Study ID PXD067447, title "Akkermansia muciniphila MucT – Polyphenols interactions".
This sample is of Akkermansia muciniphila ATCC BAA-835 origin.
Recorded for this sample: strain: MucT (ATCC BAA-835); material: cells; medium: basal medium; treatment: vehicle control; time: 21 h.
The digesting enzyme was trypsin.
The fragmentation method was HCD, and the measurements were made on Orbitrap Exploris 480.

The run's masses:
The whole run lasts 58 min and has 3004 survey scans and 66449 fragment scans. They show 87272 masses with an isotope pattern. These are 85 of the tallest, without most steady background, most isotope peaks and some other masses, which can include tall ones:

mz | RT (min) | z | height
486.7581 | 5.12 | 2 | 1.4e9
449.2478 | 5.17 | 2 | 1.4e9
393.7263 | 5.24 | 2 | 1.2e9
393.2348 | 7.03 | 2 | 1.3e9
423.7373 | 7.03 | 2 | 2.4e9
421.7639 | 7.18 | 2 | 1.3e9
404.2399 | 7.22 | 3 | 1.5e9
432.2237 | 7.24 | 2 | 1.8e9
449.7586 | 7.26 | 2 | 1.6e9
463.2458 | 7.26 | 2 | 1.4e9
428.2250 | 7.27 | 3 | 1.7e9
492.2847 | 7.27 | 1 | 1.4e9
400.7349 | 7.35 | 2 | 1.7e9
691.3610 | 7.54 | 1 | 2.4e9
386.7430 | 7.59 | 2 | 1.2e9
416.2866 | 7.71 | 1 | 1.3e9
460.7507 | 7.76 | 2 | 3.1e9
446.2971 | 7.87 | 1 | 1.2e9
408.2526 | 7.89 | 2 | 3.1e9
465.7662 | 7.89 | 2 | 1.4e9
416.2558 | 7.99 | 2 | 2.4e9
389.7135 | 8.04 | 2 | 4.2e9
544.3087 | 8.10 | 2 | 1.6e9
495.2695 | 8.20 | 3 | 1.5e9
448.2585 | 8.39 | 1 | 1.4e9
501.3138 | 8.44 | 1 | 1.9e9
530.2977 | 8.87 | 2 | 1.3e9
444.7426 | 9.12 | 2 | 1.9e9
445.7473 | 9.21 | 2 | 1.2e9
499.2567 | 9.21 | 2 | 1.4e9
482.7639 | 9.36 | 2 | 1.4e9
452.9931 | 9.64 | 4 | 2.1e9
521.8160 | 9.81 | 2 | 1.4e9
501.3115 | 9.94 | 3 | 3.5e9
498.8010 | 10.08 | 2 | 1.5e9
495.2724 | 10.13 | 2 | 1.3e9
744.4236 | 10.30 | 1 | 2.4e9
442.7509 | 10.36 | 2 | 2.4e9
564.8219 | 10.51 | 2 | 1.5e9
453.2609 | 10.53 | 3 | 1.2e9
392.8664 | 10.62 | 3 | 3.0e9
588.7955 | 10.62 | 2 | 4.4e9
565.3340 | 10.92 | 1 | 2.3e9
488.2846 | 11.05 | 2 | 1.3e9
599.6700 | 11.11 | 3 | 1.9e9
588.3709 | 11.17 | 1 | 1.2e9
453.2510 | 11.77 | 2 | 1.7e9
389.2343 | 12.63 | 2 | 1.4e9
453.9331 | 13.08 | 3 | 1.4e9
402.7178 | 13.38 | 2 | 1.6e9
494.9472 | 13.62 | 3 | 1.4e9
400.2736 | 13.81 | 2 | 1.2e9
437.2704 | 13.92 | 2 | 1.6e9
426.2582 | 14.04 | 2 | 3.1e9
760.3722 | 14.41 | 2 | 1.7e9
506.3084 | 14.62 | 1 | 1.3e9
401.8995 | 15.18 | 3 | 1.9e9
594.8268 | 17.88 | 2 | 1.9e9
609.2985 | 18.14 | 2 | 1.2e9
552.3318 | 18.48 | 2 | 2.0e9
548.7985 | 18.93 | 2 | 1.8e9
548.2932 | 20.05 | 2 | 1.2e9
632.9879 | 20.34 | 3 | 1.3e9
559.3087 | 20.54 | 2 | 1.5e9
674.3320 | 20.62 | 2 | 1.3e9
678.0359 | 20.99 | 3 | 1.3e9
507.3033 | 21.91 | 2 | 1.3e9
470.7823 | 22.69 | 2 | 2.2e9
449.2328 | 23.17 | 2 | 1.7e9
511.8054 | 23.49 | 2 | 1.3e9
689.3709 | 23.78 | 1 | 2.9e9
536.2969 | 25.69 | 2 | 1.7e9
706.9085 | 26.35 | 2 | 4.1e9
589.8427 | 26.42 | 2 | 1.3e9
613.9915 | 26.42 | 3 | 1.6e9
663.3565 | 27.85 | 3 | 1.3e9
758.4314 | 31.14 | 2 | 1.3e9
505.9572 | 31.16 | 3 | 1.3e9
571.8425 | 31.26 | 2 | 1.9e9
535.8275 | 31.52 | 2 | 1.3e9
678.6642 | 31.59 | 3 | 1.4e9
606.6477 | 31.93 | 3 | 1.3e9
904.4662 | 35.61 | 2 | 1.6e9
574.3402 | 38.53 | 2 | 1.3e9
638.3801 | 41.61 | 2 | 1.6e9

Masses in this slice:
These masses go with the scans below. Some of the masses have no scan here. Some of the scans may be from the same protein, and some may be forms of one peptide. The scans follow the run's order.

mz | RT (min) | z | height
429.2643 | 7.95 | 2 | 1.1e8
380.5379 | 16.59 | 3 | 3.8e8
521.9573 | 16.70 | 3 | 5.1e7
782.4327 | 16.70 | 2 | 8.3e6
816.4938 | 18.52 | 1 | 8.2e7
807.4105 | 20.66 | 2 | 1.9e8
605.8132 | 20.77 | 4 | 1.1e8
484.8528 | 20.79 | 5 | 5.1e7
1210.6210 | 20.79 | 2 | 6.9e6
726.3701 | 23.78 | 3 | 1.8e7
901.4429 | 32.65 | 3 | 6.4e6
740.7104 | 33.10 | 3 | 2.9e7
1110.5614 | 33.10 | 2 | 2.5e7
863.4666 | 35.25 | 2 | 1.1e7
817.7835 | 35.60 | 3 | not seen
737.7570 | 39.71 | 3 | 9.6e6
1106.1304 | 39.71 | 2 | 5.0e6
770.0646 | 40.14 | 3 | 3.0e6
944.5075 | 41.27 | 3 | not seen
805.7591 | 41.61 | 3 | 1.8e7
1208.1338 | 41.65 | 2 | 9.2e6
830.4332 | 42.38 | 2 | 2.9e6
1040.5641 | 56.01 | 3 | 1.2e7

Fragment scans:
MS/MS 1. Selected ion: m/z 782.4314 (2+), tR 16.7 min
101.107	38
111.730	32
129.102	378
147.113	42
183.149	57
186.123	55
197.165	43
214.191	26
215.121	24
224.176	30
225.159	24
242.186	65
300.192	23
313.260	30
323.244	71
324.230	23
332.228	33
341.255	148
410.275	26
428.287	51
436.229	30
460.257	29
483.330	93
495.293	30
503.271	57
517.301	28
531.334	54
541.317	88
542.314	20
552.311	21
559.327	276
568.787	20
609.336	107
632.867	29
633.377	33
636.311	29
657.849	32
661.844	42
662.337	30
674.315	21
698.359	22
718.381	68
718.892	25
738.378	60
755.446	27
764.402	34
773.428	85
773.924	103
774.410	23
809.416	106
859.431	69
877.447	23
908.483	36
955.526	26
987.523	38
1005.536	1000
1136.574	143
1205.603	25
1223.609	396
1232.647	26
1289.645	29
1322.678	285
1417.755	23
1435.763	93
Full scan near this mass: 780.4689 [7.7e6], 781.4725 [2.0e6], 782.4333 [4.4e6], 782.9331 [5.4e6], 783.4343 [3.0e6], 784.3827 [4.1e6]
Explained peaks:
ion	m/z
y(1) +K	147.113
y(3) +GK	332.228
y(4) +Y	495.293
y(5) +G	552.311
y(6) +G	609.336
y(7) +E	738.378
y(8) +A	809.416
y(9) +V	908.483
y(10) +P	1005.536
y(10) 2+	503.271
y(11) +M	1136.574
y(11) 2+	568.787
y(12) +S	1223.609
y(13) +V	1322.678
y(13) 2+	661.844
y(14) +L	1435.763
y(14) 2+	718.381
b(2) +KL	242.186
b(3) +V	341.255
b(4) +S	428.287
b(5) +M	559.327
b(7) +PV	755.446
b(9) +AE	955.526
b(13)	1289.645
b(14) +K	1417.755
y(1)-H2O	129.102
y(10)-H2O	987.523
y(12)-H2O	1205.603
b(2)-H2O	224.176
b(2)-NH3	225.159
b(3)-H2O	323.244
b(3)-NH3	324.230
b(4)-H2O	410.275
b(5)-H2O	541.317
a(1)	101.107
a(2)	214.191
a(3)	313.260
a(5)	531.334
prec-H2O 2+	773.428
prec-NH3 2+	773.924
internal GK	186.123
internal LVS	300.192
Match: KLVSMPVAEGGYGKK [99%]
Source protein: Aconitate hydratase (Amuc_0904, B2UQK1)

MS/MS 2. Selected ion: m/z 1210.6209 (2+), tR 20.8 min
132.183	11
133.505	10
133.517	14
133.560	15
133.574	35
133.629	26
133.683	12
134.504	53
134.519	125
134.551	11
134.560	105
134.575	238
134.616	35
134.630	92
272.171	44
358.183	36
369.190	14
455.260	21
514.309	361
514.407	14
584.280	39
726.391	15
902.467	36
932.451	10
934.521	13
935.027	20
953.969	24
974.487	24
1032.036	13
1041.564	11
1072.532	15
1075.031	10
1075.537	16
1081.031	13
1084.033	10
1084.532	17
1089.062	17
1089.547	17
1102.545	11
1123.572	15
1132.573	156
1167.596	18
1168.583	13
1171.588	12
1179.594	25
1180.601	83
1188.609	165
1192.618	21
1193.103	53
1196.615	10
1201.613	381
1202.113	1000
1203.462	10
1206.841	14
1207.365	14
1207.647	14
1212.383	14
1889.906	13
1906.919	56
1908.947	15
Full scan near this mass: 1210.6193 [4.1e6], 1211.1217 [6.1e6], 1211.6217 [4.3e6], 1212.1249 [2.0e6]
Explained peaks:
ion	m/z
y(2) +PR	272.171
y(4) +KN	514.309
y(6) +PD	726.391
y(9) +TIT	1041.564
y(17) 2+	1032.036
y(18) 2+ +N	1089.062
b(3) +SRN	358.183
b(5) +PE	584.280
b(8) +AYR	974.487
b(16)	1906.919
b(16) 2+	953.969
b(18) 2+ +KN	1075.031
b(19) 2+ +P	1123.572
y(3)-NH3	369.190
b(16)-NH3	1889.906
prec-H2O 2+	1201.613
prec-NH3 2+	1202.113
b(18) 2+ isotope	1075.537
Match: SRNPEAYRELYTITPDKNPR [90%]
Source protein: Aconitate hydratase (Amuc_0904, B2UQK1)

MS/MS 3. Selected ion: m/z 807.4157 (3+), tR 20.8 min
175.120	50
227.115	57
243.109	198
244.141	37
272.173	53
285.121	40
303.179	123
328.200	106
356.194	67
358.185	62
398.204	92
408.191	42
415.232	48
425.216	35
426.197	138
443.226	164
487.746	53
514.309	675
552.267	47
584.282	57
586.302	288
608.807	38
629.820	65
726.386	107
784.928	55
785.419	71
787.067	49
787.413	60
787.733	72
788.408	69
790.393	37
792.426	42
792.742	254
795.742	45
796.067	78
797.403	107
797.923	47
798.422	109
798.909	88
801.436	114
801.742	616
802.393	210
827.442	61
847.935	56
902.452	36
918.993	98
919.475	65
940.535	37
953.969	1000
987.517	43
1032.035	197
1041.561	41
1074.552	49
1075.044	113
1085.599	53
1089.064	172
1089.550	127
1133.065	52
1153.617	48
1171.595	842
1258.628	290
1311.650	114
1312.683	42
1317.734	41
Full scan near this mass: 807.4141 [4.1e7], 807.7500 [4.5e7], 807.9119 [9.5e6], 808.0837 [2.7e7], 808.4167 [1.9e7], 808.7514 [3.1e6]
Same neutral mass as scan 2, in a different charge state and at about the same time. Shared peaks include that scan's b(16) 2+, b(18) 2+, y(2), y(4), y(6), y(9), y(17) 2+ and y(18) 2+.
Explained peaks:
ion	m/z
y(1) +R	175.120
y(2) +P	272.173
y(4) +KN	514.309
y(6) +PD	726.386
y(7) +T	827.442
y(8) +I	940.535
y(9) +T	1041.561
y(11) +LY	1317.734
y(15) 2+	918.993
y(17) 2+ +PE	1032.035
y(18) 2+ +N	1089.064
b(2) +SR	244.141
b(3) +N	358.185
b(5) +PE	584.282
b(8) 2+ +AYR	487.746
b(9) 2+ +E	552.267
b(10) 2+ +L	608.807
b(13) 2+ +YTI	797.403
b(14) 2+ +T	847.935
b(16) 2+ +PD	953.969
b(18) 2+ +KN	1075.044
b(2)-NH3	227.115
b(13)-H2O 2+	788.408
prec-NH3 3+	801.742
Match: SRNPEAYRELYTITPDKNPR [99%]
Source protein: Aconitate hydratase (Amuc_0904, B2UQK1)
Another precursor seems to contribute: GANLSPSAQNDLEVAK [z=2] - b(3) 243.109, b(4) 356.194, b(5) 443.226, y(9) 987.517, y(10) 1074.552, y(11) 1171.595, y(12) 1258.628

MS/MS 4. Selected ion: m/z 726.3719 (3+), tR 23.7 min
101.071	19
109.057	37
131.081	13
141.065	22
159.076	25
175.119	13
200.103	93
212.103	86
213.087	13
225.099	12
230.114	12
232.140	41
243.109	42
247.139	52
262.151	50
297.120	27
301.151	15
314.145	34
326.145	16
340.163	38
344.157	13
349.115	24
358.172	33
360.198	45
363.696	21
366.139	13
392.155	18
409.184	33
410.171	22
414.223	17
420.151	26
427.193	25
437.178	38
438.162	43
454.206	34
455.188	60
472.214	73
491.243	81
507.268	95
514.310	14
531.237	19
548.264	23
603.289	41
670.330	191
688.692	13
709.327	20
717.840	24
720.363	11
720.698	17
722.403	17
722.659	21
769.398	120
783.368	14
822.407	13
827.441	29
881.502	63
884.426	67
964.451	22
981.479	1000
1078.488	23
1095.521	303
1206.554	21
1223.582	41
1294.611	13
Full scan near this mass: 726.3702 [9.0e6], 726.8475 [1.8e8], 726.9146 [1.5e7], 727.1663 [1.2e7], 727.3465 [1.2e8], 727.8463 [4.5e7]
Against scan 3, the neutral mass is about 243.13 Da lighter. Shared peaks include that scan's y(1), y(4) and y(7).
Explained peaks:
ion	m/z
y(1) +R	175.119
y(4) +KNP	514.310
y(6) 2+ +PD	363.696
y(7) +T	827.441
y(7) 2+	414.223
b(2) +NP	212.103
prec-H2O 3+	720.363
prec-NH3 3+	720.698
Match: NPEAYRELYTITPDKNPR [90%]
Source protein: Aconitate hydratase (Amuc_0904, B2UQK1)
Another precursor seems to contribute: GTAQNPDVYFQGR [z=2] - b(2) 159.076, b(3) 230.114, y(2) 232.140, b(4) 358.172, y(3) 360.198, b(5) 472.214, y(4) 507.268, y(5) 670.330, y(6) 769.398, b(8) 783.368, y(7) 884.426, y(8) 981.479, y(9) 1095.521, y(10) 1223.582, y(11) 1294.611

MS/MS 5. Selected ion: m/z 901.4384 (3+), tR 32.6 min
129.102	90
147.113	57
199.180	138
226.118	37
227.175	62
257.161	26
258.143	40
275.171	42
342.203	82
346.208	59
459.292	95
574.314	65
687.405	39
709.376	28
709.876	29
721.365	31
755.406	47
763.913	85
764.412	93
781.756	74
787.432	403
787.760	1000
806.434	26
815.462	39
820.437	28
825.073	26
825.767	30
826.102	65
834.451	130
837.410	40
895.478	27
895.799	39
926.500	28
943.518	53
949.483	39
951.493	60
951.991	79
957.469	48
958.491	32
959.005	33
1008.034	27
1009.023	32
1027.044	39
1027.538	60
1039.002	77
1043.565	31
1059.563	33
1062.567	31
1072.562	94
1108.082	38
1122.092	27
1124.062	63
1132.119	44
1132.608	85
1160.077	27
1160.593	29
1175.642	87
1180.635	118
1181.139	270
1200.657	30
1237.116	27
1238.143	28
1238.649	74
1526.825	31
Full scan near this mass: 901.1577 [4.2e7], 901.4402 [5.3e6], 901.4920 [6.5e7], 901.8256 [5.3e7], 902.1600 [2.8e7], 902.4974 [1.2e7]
Explained peaks:
ion	m/z
y(17) 2+	957.469
y(18) 2+ +Y	1039.002
y(20) 2+ +GL	1124.062
Match: ETGPAGLYLQGMGVDRKDFNSFGSR [60%]
Source protein: Aconitate hydratase (Amuc_0904, B2UQK1), if the peptide is right
Another precursor seems to contribute: LLDPPLHEFLPQTKEQQLDLAQK [z=3] - y(1) 147.113, b(2) 227.175, y(2) 275.171, b(3) 342.203, y(3) 346.208, y(4) 459.292, y(6) 687.405, y(7) 815.462, y(8) 943.518, b(9) 1062.567, y(9) 1072.562, b(10) 1175.642, y(10) 1200.657, y(13) 1526.825

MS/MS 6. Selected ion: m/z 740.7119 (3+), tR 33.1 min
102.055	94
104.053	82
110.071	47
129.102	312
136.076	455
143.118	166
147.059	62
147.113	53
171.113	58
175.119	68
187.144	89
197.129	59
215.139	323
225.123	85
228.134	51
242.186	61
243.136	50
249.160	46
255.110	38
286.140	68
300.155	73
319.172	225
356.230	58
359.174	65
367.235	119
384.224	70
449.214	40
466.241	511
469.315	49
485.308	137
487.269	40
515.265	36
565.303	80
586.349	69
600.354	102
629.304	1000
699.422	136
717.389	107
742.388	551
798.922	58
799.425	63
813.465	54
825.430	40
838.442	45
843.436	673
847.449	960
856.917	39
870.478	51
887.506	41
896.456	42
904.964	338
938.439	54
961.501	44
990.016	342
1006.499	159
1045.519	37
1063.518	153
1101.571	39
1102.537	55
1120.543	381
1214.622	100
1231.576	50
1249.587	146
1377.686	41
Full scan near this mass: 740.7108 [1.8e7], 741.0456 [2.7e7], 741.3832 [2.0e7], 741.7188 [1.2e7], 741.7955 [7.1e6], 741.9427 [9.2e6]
Explained peaks:
ion	m/z
y(1) +R	175.119
y(3) +GS	319.172
y(4) +F	466.241
y(5) +Y	629.304
y(6) +L	742.388
y(7) +T	843.436
y(8) +Y	1006.499
y(9) +G	1063.518
y(10) +G	1120.543
y(11) +E	1249.587
b(2) +IK	242.186
b(3) +N	356.230
b(4) +L	469.315
b(5) +M	600.354
b(6) +V	699.422
b(7) +N	813.465
b(12)	1214.622
b(13) +Y	1377.686
y(4)-NH3	449.214
y(7)-H2O	825.430
y(9)-H2O	1045.519
y(10)-H2O	1102.537
y(11)-H2O	1231.576
internal TL-CO	187.144
internal TL-H2O	197.129
internal TL	215.139
internal NL	228.134
internal NLM	359.174
internal KNLM	487.269
immonium E	102.055
immonium M	104.053
immonium Y	136.076
Match: IKNLMVNGTEGGYTLYFGSR [99%]
Source protein: Aconitate hydratase (Amuc_0904, B2UQK1)

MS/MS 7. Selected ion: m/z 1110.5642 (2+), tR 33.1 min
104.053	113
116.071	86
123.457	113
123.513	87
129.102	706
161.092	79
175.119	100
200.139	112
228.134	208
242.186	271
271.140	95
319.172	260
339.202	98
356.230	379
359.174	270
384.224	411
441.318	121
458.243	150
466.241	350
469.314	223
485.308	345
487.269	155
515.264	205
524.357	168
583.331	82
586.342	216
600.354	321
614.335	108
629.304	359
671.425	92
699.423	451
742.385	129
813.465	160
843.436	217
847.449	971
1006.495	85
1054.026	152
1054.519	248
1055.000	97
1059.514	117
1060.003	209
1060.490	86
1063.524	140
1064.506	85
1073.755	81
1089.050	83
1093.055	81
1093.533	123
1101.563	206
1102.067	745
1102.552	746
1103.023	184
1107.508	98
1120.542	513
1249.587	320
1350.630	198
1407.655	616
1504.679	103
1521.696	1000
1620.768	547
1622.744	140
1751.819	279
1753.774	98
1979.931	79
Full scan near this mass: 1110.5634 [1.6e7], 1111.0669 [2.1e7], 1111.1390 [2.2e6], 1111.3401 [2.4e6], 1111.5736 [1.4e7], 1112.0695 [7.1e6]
Same neutral mass as scan 6, at another charge and at about the same time. Shared peaks include scan 6's y(4), y(5), y(6), y(7), y(8), y(9), y(10) and y(11).
Explained peaks:
ion	m/z
y(1) +R	175.119
y(3) +GS	319.172
y(4) +F	466.241
y(5) +Y	629.304
y(6) +L	742.385
y(7) +T	843.436
y(8) +Y	1006.495
y(9) +G	1063.524
y(10) +G	1120.542
y(11) +E	1249.587
y(12) +T	1350.630
y(13) +G	1407.655
y(14) +N	1521.696
y(15) +V	1620.768
y(16) +M	1751.819
y(19) 2+ +KNL	1054.026
b(2) +IK	242.186
b(3) +N	356.230
b(4) +L	469.314
b(5) +M	600.354
b(6) +V	699.423
b(7) +N	813.465
y(14)-NH3	1504.679
b(3)-NH3	339.202
b(5)-NH3	583.331
a(4)	441.318
a(6)	671.425
prec-H2O 2+	1101.563
internal NL-CO	200.139
internal NL	228.134
internal VNG	271.140
internal NLM	359.174
internal NLMV	458.243
internal KNLM	487.269
immonium M	104.053
y(19) 2+ isotope	1054.519
Match: IKNLMVNGTEGGYTLYFGSR [99%]
Source protein: Aconitate hydratase (Amuc_0904, B2UQK1)

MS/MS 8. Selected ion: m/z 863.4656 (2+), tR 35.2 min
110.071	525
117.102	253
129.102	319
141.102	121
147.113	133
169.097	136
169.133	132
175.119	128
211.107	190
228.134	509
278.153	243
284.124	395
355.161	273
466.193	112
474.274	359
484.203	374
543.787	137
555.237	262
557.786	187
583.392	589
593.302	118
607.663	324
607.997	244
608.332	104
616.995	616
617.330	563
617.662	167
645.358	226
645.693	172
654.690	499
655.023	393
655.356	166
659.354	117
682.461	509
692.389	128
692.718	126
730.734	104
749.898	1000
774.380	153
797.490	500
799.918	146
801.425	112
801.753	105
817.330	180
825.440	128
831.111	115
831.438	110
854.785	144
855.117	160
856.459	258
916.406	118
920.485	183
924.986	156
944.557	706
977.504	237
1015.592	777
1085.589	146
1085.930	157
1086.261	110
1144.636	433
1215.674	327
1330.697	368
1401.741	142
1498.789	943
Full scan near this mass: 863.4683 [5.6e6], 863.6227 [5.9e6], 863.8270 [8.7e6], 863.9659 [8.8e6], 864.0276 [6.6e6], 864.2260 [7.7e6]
Explained peaks:
ion	m/z
y(1) +R	175.119
y(5)	583.392
y(6) +V	682.461
y(7) +D	797.490
y(8) +F	944.557
y(9) +A	1015.592
y(10) +E	1144.636
y(11) +A	1215.674
y(12) +D	1330.697
y(13) +A	1401.741
y(14) +P	1498.789
y(14) 2+	749.898
b(2) +VQ	228.134
b(2)-NH3	211.107
internal PA-CO	141.102
internal PA	169.097
internal PAD	284.124
internal PADA	355.161
internal PADAE	484.203
internal PADAEA	555.237
Match: VQPADAEAFDVPVIVR [99%]
Source protein: Aconitate hydratase (Amuc_0904, B2UQK1)

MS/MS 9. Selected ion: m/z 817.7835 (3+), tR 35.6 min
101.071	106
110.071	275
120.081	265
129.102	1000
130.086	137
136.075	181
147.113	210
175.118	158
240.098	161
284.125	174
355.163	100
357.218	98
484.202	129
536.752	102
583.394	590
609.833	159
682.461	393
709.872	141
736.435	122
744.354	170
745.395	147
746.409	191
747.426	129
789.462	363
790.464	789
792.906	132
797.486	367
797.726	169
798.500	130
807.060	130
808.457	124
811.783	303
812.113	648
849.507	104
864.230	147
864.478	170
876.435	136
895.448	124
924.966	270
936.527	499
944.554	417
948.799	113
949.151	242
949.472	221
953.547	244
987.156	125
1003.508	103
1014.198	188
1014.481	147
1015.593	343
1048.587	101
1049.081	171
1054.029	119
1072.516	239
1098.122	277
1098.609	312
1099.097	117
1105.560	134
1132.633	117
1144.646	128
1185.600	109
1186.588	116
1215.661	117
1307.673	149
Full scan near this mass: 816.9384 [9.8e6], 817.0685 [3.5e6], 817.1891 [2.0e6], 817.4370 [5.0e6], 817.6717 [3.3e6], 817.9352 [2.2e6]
Relative to scan 8, this peptide measures about 725.41 Da heavier. The peaks in common include that scan's y(1), y(5), y(6), y(7), y(8), y(9), y(10) and y(11). Moved by the same mass: scan 8's b(2) to 953.547 (b(8) here).
Explained peaks:
ion	m/z
y(1) +R	175.118
y(5)	583.394
y(6) +V	682.461
y(7) +D	797.486
y(8) +F	944.554
y(9) +A	1015.593
y(10) +E	1144.646
y(11) +A	1215.661
y(19) 2+	1048.587
y(20) 2+ +V	1098.122
b(8)	953.547
b(2)-NH3	240.098
b(7)-NH3	808.457
b(8)-NH3	936.527
b(11)-H2O 2+	609.833
b(13)-H2O 2+	709.872
b(14)-H2O 2+	745.395
b(16)-H2O 2+	876.435
a(1)	101.071
prec-H2O 3+	811.783
prec-NH3 3+	812.113
internal PAD	284.125
internal PADA	355.163
internal PADAE	484.202
immonium F	120.081
y(19) 2+ isotope	1049.081
Match: QQVTLRVQPADAEAFDVPVIVR [99%]
Source protein: Aconitate hydratase (Amuc_0904, B2UQK1)

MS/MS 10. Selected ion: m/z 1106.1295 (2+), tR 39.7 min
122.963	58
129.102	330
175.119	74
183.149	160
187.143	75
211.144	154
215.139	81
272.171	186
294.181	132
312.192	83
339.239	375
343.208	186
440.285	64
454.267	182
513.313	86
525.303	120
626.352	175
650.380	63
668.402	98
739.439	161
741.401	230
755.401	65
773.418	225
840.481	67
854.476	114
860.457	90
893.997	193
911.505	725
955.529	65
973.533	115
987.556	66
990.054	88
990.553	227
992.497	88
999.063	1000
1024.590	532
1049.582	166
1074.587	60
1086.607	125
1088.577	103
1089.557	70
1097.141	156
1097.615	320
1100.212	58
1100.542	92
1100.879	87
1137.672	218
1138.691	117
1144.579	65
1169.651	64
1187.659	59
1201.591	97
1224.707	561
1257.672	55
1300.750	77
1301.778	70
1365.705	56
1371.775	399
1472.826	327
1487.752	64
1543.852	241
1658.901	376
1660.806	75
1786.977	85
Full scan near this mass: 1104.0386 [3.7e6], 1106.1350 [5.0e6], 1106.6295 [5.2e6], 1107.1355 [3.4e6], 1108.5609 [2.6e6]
Explained peaks:
ion	m/z
y(1) +R	175.119
y(2) +P	272.171
y(3) +A	343.208
y(5) +GI	513.313
y(7) +NN	741.401
y(8) +L	854.476
y(9) +G	911.505
y(10) +L	1024.590
y(11) +I	1137.672
y(12) +S	1224.707
y(13) +F	1371.775
y(14) +T	1472.826
y(15) +A	1543.852
y(16) +D	1658.901
y(17) +K	1786.977
y(17) 2+	893.997
y(19) 2+ +PL	999.063
y(20) 2+ +T	1049.582
b(2) +IT	215.139
b(3) +P	312.192
b(6) +LKD	668.402
b(7) +A	739.439
b(8) +T	840.481
b(9) +F	987.556
b(10) +S	1074.587
b(11) +I	1187.659
b(12) +L	1300.750
y(19)-H2O 2+	990.054
y(19)-NH3 2+	990.553
b(3)-H2O	294.181
b(6)-H2O	650.380
b(11)-H2O	1169.651
a(2)	187.143
prec-NH3 2+	1097.615
internal PL-CO	183.149
internal PL	211.144
internal PLK	339.239
internal TPLK	440.285
internal PLKD	454.267
internal PLKDA	525.303
internal PLKDAT	626.352
Match: ITPLKDATFSILGLNNGIAPR [99%]
Source protein: Aconitate hydratase (Amuc_0904, B2UQK1)

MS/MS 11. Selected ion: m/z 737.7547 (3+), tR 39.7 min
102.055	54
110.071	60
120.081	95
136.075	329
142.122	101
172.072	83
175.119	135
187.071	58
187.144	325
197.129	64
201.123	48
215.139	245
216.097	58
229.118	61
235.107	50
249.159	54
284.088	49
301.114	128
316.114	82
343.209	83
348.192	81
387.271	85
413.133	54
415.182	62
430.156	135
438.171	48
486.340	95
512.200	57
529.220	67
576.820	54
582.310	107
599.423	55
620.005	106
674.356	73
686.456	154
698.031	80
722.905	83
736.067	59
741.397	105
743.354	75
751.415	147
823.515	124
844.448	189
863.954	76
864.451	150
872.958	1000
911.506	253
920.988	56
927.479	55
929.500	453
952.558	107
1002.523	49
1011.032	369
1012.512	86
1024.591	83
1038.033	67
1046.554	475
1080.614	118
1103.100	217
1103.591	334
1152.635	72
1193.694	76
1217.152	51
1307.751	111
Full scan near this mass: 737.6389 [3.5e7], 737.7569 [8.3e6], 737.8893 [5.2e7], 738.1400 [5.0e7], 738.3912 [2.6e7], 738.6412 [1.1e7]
Same neutral mass as scan 10, in a different charge state and at about the same time. Shared peaks include scan 10's b(2), y(1), y(3), y(7), y(9) and y(10).
Explained peaks:
ion	m/z
y(1) +R	175.119
y(3) +AP	343.209
y(7)	741.397
y(9) +GL	911.506
y(10) +L	1024.591
b(2) +IT	215.139
b(2)-H2O	197.129
a(2)	187.144
immonium F	120.081
Match: ITPLKDATFSILGLNNGIAPR [90%]
Source protein: Aconitate hydratase (Amuc_0904, B2UQK1)
Another precursor seems to contribute: LTNGEEVIAYIGGEGHNLQEHSIVLVR [z=4] - y(3) 387.271, y(4) 486.340, y(5) 599.423, y(6) 686.456, b(7) 743.354, y(7) 823.515, b(9) 927.479, y(8) 952.558, y(9) 1080.614, y(10) 1193.694, y(11) 1307.751

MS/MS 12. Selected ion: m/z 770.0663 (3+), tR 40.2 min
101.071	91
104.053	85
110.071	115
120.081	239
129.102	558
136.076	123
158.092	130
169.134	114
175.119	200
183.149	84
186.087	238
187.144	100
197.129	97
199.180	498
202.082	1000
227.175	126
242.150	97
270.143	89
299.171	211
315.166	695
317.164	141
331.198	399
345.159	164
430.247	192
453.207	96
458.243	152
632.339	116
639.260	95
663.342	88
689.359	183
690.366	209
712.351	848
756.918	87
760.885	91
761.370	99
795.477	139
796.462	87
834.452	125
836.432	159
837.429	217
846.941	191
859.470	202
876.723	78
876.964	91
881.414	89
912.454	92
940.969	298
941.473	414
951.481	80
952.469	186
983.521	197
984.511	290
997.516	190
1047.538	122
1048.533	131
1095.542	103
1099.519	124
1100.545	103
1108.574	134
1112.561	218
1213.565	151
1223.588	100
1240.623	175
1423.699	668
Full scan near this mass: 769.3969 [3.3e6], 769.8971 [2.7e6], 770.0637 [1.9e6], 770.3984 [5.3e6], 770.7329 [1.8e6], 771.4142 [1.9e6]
Explained peaks:
ion	m/z
y(1) +R	175.119
y(3) +YD	453.207
y(7)	881.414
y(9) +FA	1099.519
y(10) +N	1213.565
y(12) +PL	1423.699
y(12) 2+	712.351
y(15) 2+ +GVL	846.941
y(16) 2+ +M	912.454
y(17) 2+ +G	940.969
y(18) 2+ +I	997.516
b(2) +SN	202.082
b(3) +L	315.166
y(1)-NH3	158.092
internal AN	186.087
internal LI-CO	199.180
internal LI	227.175
internal GMGV	345.159
immonium M	104.053
immonium F	120.081
immonium Y	136.076
y(17) 2+ isotope	941.473
Match: SNLIGMGVLPLNFANKADYDR [99%]
Source protein: Aconitate hydratase (Amuc_0904, B2UQK1)

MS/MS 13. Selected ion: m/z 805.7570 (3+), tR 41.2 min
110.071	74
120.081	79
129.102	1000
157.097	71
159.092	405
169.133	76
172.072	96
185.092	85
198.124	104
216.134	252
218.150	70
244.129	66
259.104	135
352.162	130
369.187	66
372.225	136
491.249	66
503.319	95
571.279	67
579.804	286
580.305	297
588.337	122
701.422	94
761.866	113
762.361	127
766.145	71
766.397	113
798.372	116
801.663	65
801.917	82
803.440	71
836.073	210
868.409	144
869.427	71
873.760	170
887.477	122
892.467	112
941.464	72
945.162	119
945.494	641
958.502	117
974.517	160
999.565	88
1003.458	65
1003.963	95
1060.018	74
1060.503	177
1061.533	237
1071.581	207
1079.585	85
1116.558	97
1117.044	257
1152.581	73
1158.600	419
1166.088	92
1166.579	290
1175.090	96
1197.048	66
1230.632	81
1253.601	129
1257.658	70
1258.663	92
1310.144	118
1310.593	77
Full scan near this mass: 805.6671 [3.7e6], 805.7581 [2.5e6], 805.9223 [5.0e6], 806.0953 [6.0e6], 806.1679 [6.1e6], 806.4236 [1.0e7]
Explained peaks:
ion	m/z
y(2) +AK	218.150
y(6)	588.337
y(7) +I	701.422
y(9) +GE	887.477
y(10) +S	974.517
y(12) +PS	1158.600
y(12) 2+	579.804
b(3) +SGN	259.104
b(9)	958.502
b(10) +I	1071.581
b(11) +W	1257.658
y(1)-H2O	129.102
b(9)-NH3	941.464
immonium F	120.081
immonium W	159.092
y(12) 2+ isotope	580.305
b(11) isotope	1258.663
Match: SGNPVFLKDIWPSSGEIAEAVAK [45%]; else SGNPVFLKDLWPSSGEIAEAVAK [45%]
The I/L forms fit the peaks equally well.
Source protein: Aconitate hydratase (Amuc_0904, B2UQK1)

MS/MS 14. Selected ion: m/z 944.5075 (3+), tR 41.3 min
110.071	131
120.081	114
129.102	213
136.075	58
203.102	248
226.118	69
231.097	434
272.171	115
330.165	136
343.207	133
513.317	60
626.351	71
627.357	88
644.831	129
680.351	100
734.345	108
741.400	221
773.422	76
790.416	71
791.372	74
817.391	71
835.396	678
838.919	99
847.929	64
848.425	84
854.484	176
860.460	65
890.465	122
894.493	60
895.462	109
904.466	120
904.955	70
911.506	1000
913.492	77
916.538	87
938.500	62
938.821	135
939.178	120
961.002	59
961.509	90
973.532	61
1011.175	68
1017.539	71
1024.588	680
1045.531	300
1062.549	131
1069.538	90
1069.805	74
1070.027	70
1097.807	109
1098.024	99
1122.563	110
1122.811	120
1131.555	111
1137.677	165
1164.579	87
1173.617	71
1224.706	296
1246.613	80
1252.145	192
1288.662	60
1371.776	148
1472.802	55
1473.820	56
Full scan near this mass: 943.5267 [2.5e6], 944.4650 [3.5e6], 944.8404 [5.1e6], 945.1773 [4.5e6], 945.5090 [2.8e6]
Compared with scan 10, this peptide measures about 620.26 Da heavier. Recurring here: scan 10's y(5), y(7), y(8), y(9), y(10), y(11), y(12) and y(13). Shifted by that mass: that scan's b(2) to 835.396 (b(7) here), b(6) to 1288.662 (b(11) here).
Explained peaks:
ion	m/z
y(2) +PR	272.171
y(3) +A	343.207
y(5) +GI	513.317
y(6) +N	627.357
y(7) +N	741.400
y(8) +L	854.484
y(9) +G	911.506
y(10) +L	1024.588
y(11) +I	1137.677
y(12) +S	1224.706
y(13) +F	1371.776
b(6)	734.345
b(7) +T	835.396
b(9) +PL	1045.531
b(10) +K	1173.617
b(11) +D	1288.662
b(11) 2+	644.831
b(12) 2+ +A	680.351
b(15) 2+ +TFS	847.929
b(16) 2+ +I	904.466
b(17) 2+ +L	961.002
b(7)-H2O	817.391
b(15)-H2O 2+	838.919
b(16)-H2O 2+	895.462
a(9)	1017.539
prec-H2O 3+	938.500
prec-NH3 3+	938.821
internal PLKDAT	626.351
immonium F	120.081
immonium Y	136.075
b(15) 2+ isotope	848.425
b(17) 2+ isotope	961.509
Match: ADYDRITPLKDATFSILGLNNGIAPR [99%]
Source protein: Aconitate hydratase (Amuc_0904, B2UQK1)

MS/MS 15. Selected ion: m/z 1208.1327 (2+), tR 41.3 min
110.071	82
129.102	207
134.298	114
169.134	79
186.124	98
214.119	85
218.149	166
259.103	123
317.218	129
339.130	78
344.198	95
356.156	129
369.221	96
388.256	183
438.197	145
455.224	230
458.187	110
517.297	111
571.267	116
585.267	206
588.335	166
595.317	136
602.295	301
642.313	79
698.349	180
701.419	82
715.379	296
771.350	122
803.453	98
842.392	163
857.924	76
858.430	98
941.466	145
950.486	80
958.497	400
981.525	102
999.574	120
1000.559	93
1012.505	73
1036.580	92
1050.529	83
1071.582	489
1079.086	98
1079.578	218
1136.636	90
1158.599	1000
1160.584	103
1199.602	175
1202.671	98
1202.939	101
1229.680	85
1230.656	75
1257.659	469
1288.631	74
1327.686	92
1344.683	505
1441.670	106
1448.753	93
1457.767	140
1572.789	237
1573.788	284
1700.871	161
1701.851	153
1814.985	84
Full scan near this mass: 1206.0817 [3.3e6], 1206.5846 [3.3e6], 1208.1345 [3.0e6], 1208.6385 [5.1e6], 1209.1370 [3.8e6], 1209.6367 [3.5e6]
Explained peaks:
ion	m/z
y(2) +AK	218.149
y(3) +V	317.218
y(4) +A	388.256
y(5) +E	517.297
y(6) +A	588.335
y(7) +I	701.419
y(12)	1158.599
y(13) +W	1344.683
y(14) +I	1457.767
y(15) +D	1572.789
y(16) +K	1700.871
y(20) 2+	1079.086
b(3) +SGN	259.103
b(4) +P	356.156
b(5) +V	455.224
b(6) +F	602.295
b(7) +L	715.379
b(9) +KD	958.497
b(10) +I	1071.582
b(11) +W	1257.659
b(16) 2+	857.924
y(1)-H2O	129.102
b(4)-NH3	339.130
b(5)-NH3	438.197
b(6)-NH3	585.267
b(7)-NH3	698.349
b(9)-NH3	941.466
internal PVF	344.198
internal PSSGE	458.187
b(16) 2+ isotope	858.430
y(15) isotope	1573.788
Match: SGNPVFLKDIWPSSGEIAEAVAK [50%]; else SGNPVFLKDLWPSSGEIAEAVAK [50%]
The I/L forms fit the peaks equally well.
Source protein: Aconitate hydratase (Amuc_0904, B2UQK1)

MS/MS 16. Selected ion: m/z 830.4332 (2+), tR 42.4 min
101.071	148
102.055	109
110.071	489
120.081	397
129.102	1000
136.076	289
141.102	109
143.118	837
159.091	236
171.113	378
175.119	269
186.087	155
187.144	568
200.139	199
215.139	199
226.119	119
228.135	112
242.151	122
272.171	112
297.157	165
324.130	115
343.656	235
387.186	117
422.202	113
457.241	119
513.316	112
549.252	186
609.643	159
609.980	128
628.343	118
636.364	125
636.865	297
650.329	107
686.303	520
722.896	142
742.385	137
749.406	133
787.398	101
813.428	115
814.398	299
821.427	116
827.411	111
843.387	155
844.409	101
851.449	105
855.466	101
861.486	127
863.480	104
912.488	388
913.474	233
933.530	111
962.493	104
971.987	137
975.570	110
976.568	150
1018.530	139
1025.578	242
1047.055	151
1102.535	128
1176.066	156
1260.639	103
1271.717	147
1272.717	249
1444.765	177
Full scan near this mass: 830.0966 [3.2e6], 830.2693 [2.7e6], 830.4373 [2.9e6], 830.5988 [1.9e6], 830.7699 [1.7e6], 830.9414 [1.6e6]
Explained peaks:
ion	m/z
y(1) +R	175.119
y(2) +P	272.171
y(5) +GIA	513.316
y(7) +DN	742.385
y(8) +L	855.466
y(9) +G	912.488
y(10) +L	1025.578
b(8)-H2O	787.398
prec-H2O 2+	821.427
immonium F	120.081
Match: DATFSILGLDNGIAPR [90%]
Source protein: Aconitate hydratase (Amuc_0904, B2UQK1) (or a close relative)

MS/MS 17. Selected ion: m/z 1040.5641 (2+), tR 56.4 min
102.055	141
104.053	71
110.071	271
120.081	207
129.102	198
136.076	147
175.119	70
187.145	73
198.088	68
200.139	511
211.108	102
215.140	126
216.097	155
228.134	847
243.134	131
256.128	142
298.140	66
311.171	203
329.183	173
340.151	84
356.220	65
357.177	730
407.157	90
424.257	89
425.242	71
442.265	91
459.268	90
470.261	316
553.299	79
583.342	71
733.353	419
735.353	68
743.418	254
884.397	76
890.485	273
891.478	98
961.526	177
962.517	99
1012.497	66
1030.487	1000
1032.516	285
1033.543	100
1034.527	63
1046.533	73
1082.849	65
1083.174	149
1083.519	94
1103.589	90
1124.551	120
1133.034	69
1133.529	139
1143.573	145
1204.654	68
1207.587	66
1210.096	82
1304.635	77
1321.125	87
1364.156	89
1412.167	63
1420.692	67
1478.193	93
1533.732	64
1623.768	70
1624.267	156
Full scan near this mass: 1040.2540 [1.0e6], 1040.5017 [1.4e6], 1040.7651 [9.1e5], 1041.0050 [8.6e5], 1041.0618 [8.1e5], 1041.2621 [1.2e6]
Explained peaks: nothing assigned
Match: unassigned
Part of the spectrum fits: NLELLNTIYQDISDLFHQAGIEDFSHLPAEPEECKK [z=4] - b(2) 228.134, b(3) 357.177, b(4) 470.261, b(5) 583.342, y(6) 733.353, y(9) 1030.487, y(10) 1143.573

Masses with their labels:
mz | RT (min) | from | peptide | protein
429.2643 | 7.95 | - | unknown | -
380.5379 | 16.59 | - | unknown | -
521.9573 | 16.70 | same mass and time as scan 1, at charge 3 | KLVSMPVAEGGYGKK | Aconitate hydratase (B2UQK1)
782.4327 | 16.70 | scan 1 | KLVSMPVAEGGYGKK | Aconitate hydratase (B2UQK1)
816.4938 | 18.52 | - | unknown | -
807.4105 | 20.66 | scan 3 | SRNPEAYRELYTITPDKNPR | Aconitate hydratase (B2UQK1)
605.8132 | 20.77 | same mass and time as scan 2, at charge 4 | SRNPEAYRELYTITPDKNPR | Aconitate hydratase (B2UQK1)
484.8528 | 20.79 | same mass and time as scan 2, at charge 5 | SRNPEAYRELYTITPDKNPR | Aconitate hydratase (B2UQK1)
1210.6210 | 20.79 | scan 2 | SRNPEAYRELYTITPDKNPR | Aconitate hydratase (B2UQK1)
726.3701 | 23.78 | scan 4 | NPEAYRELYTITPDKNPR | Aconitate hydratase (B2UQK1)
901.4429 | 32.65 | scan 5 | ETGPAGLYLQGMGVDRKDFNSFGSR (uncertain) | Aconitate hydratase (B2UQK1), if the peptide is right
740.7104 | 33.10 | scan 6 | IKNLMVNGTEGGYTLYFGSR | Aconitate hydratase (B2UQK1)
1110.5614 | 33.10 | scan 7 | IKNLMVNGTEGGYTLYFGSR | Aconitate hydratase (B2UQK1)
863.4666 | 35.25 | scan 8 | VQPADAEAFDVPVIVR | Aconitate hydratase (B2UQK1)
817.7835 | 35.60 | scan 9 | QQVTLRVQPADAEAFDVPVIVR | Aconitate hydratase (B2UQK1)
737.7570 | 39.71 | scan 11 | ITPLKDATFSILGLNNGIAPR | Aconitate hydratase (B2UQK1)
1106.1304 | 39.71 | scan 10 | ITPLKDATFSILGLNNGIAPR | Aconitate hydratase (B2UQK1)
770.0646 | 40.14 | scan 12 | SNLIGMGVLPLNFANKADYDR | Aconitate hydratase (B2UQK1)
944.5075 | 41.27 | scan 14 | ADYDRITPLKDATFSILGLNNGIAPR | Aconitate hydratase (B2UQK1)
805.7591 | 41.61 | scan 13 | SGNPVFLKDIWPSSGEIAEAVAK (I or L uncertain) | Aconitate hydratase (B2UQK1)
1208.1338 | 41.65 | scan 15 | SGNPVFLKDIWPSSGEIAEAVAK (I or L uncertain) | Aconitate hydratase (B2UQK1)
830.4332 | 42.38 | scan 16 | DATFSILGLDNGIAPR | Aconitate hydratase (B2UQK1) (or a close relative)
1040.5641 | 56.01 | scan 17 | unknown | -

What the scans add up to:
- Scans 1, 2, 3, 4, 6, 7, 8, 9, 10, 11, 12, 13, 14, 15 and 16: 11 peptides of Aconitate hydratase (Amuc_0904, B2UQK1). These scans cover residues 390-404, 588-630, 737-756 and 829-892 of its 917 residues. 1 of the peptides could also come from a close relative. Scan 5 may belong here too.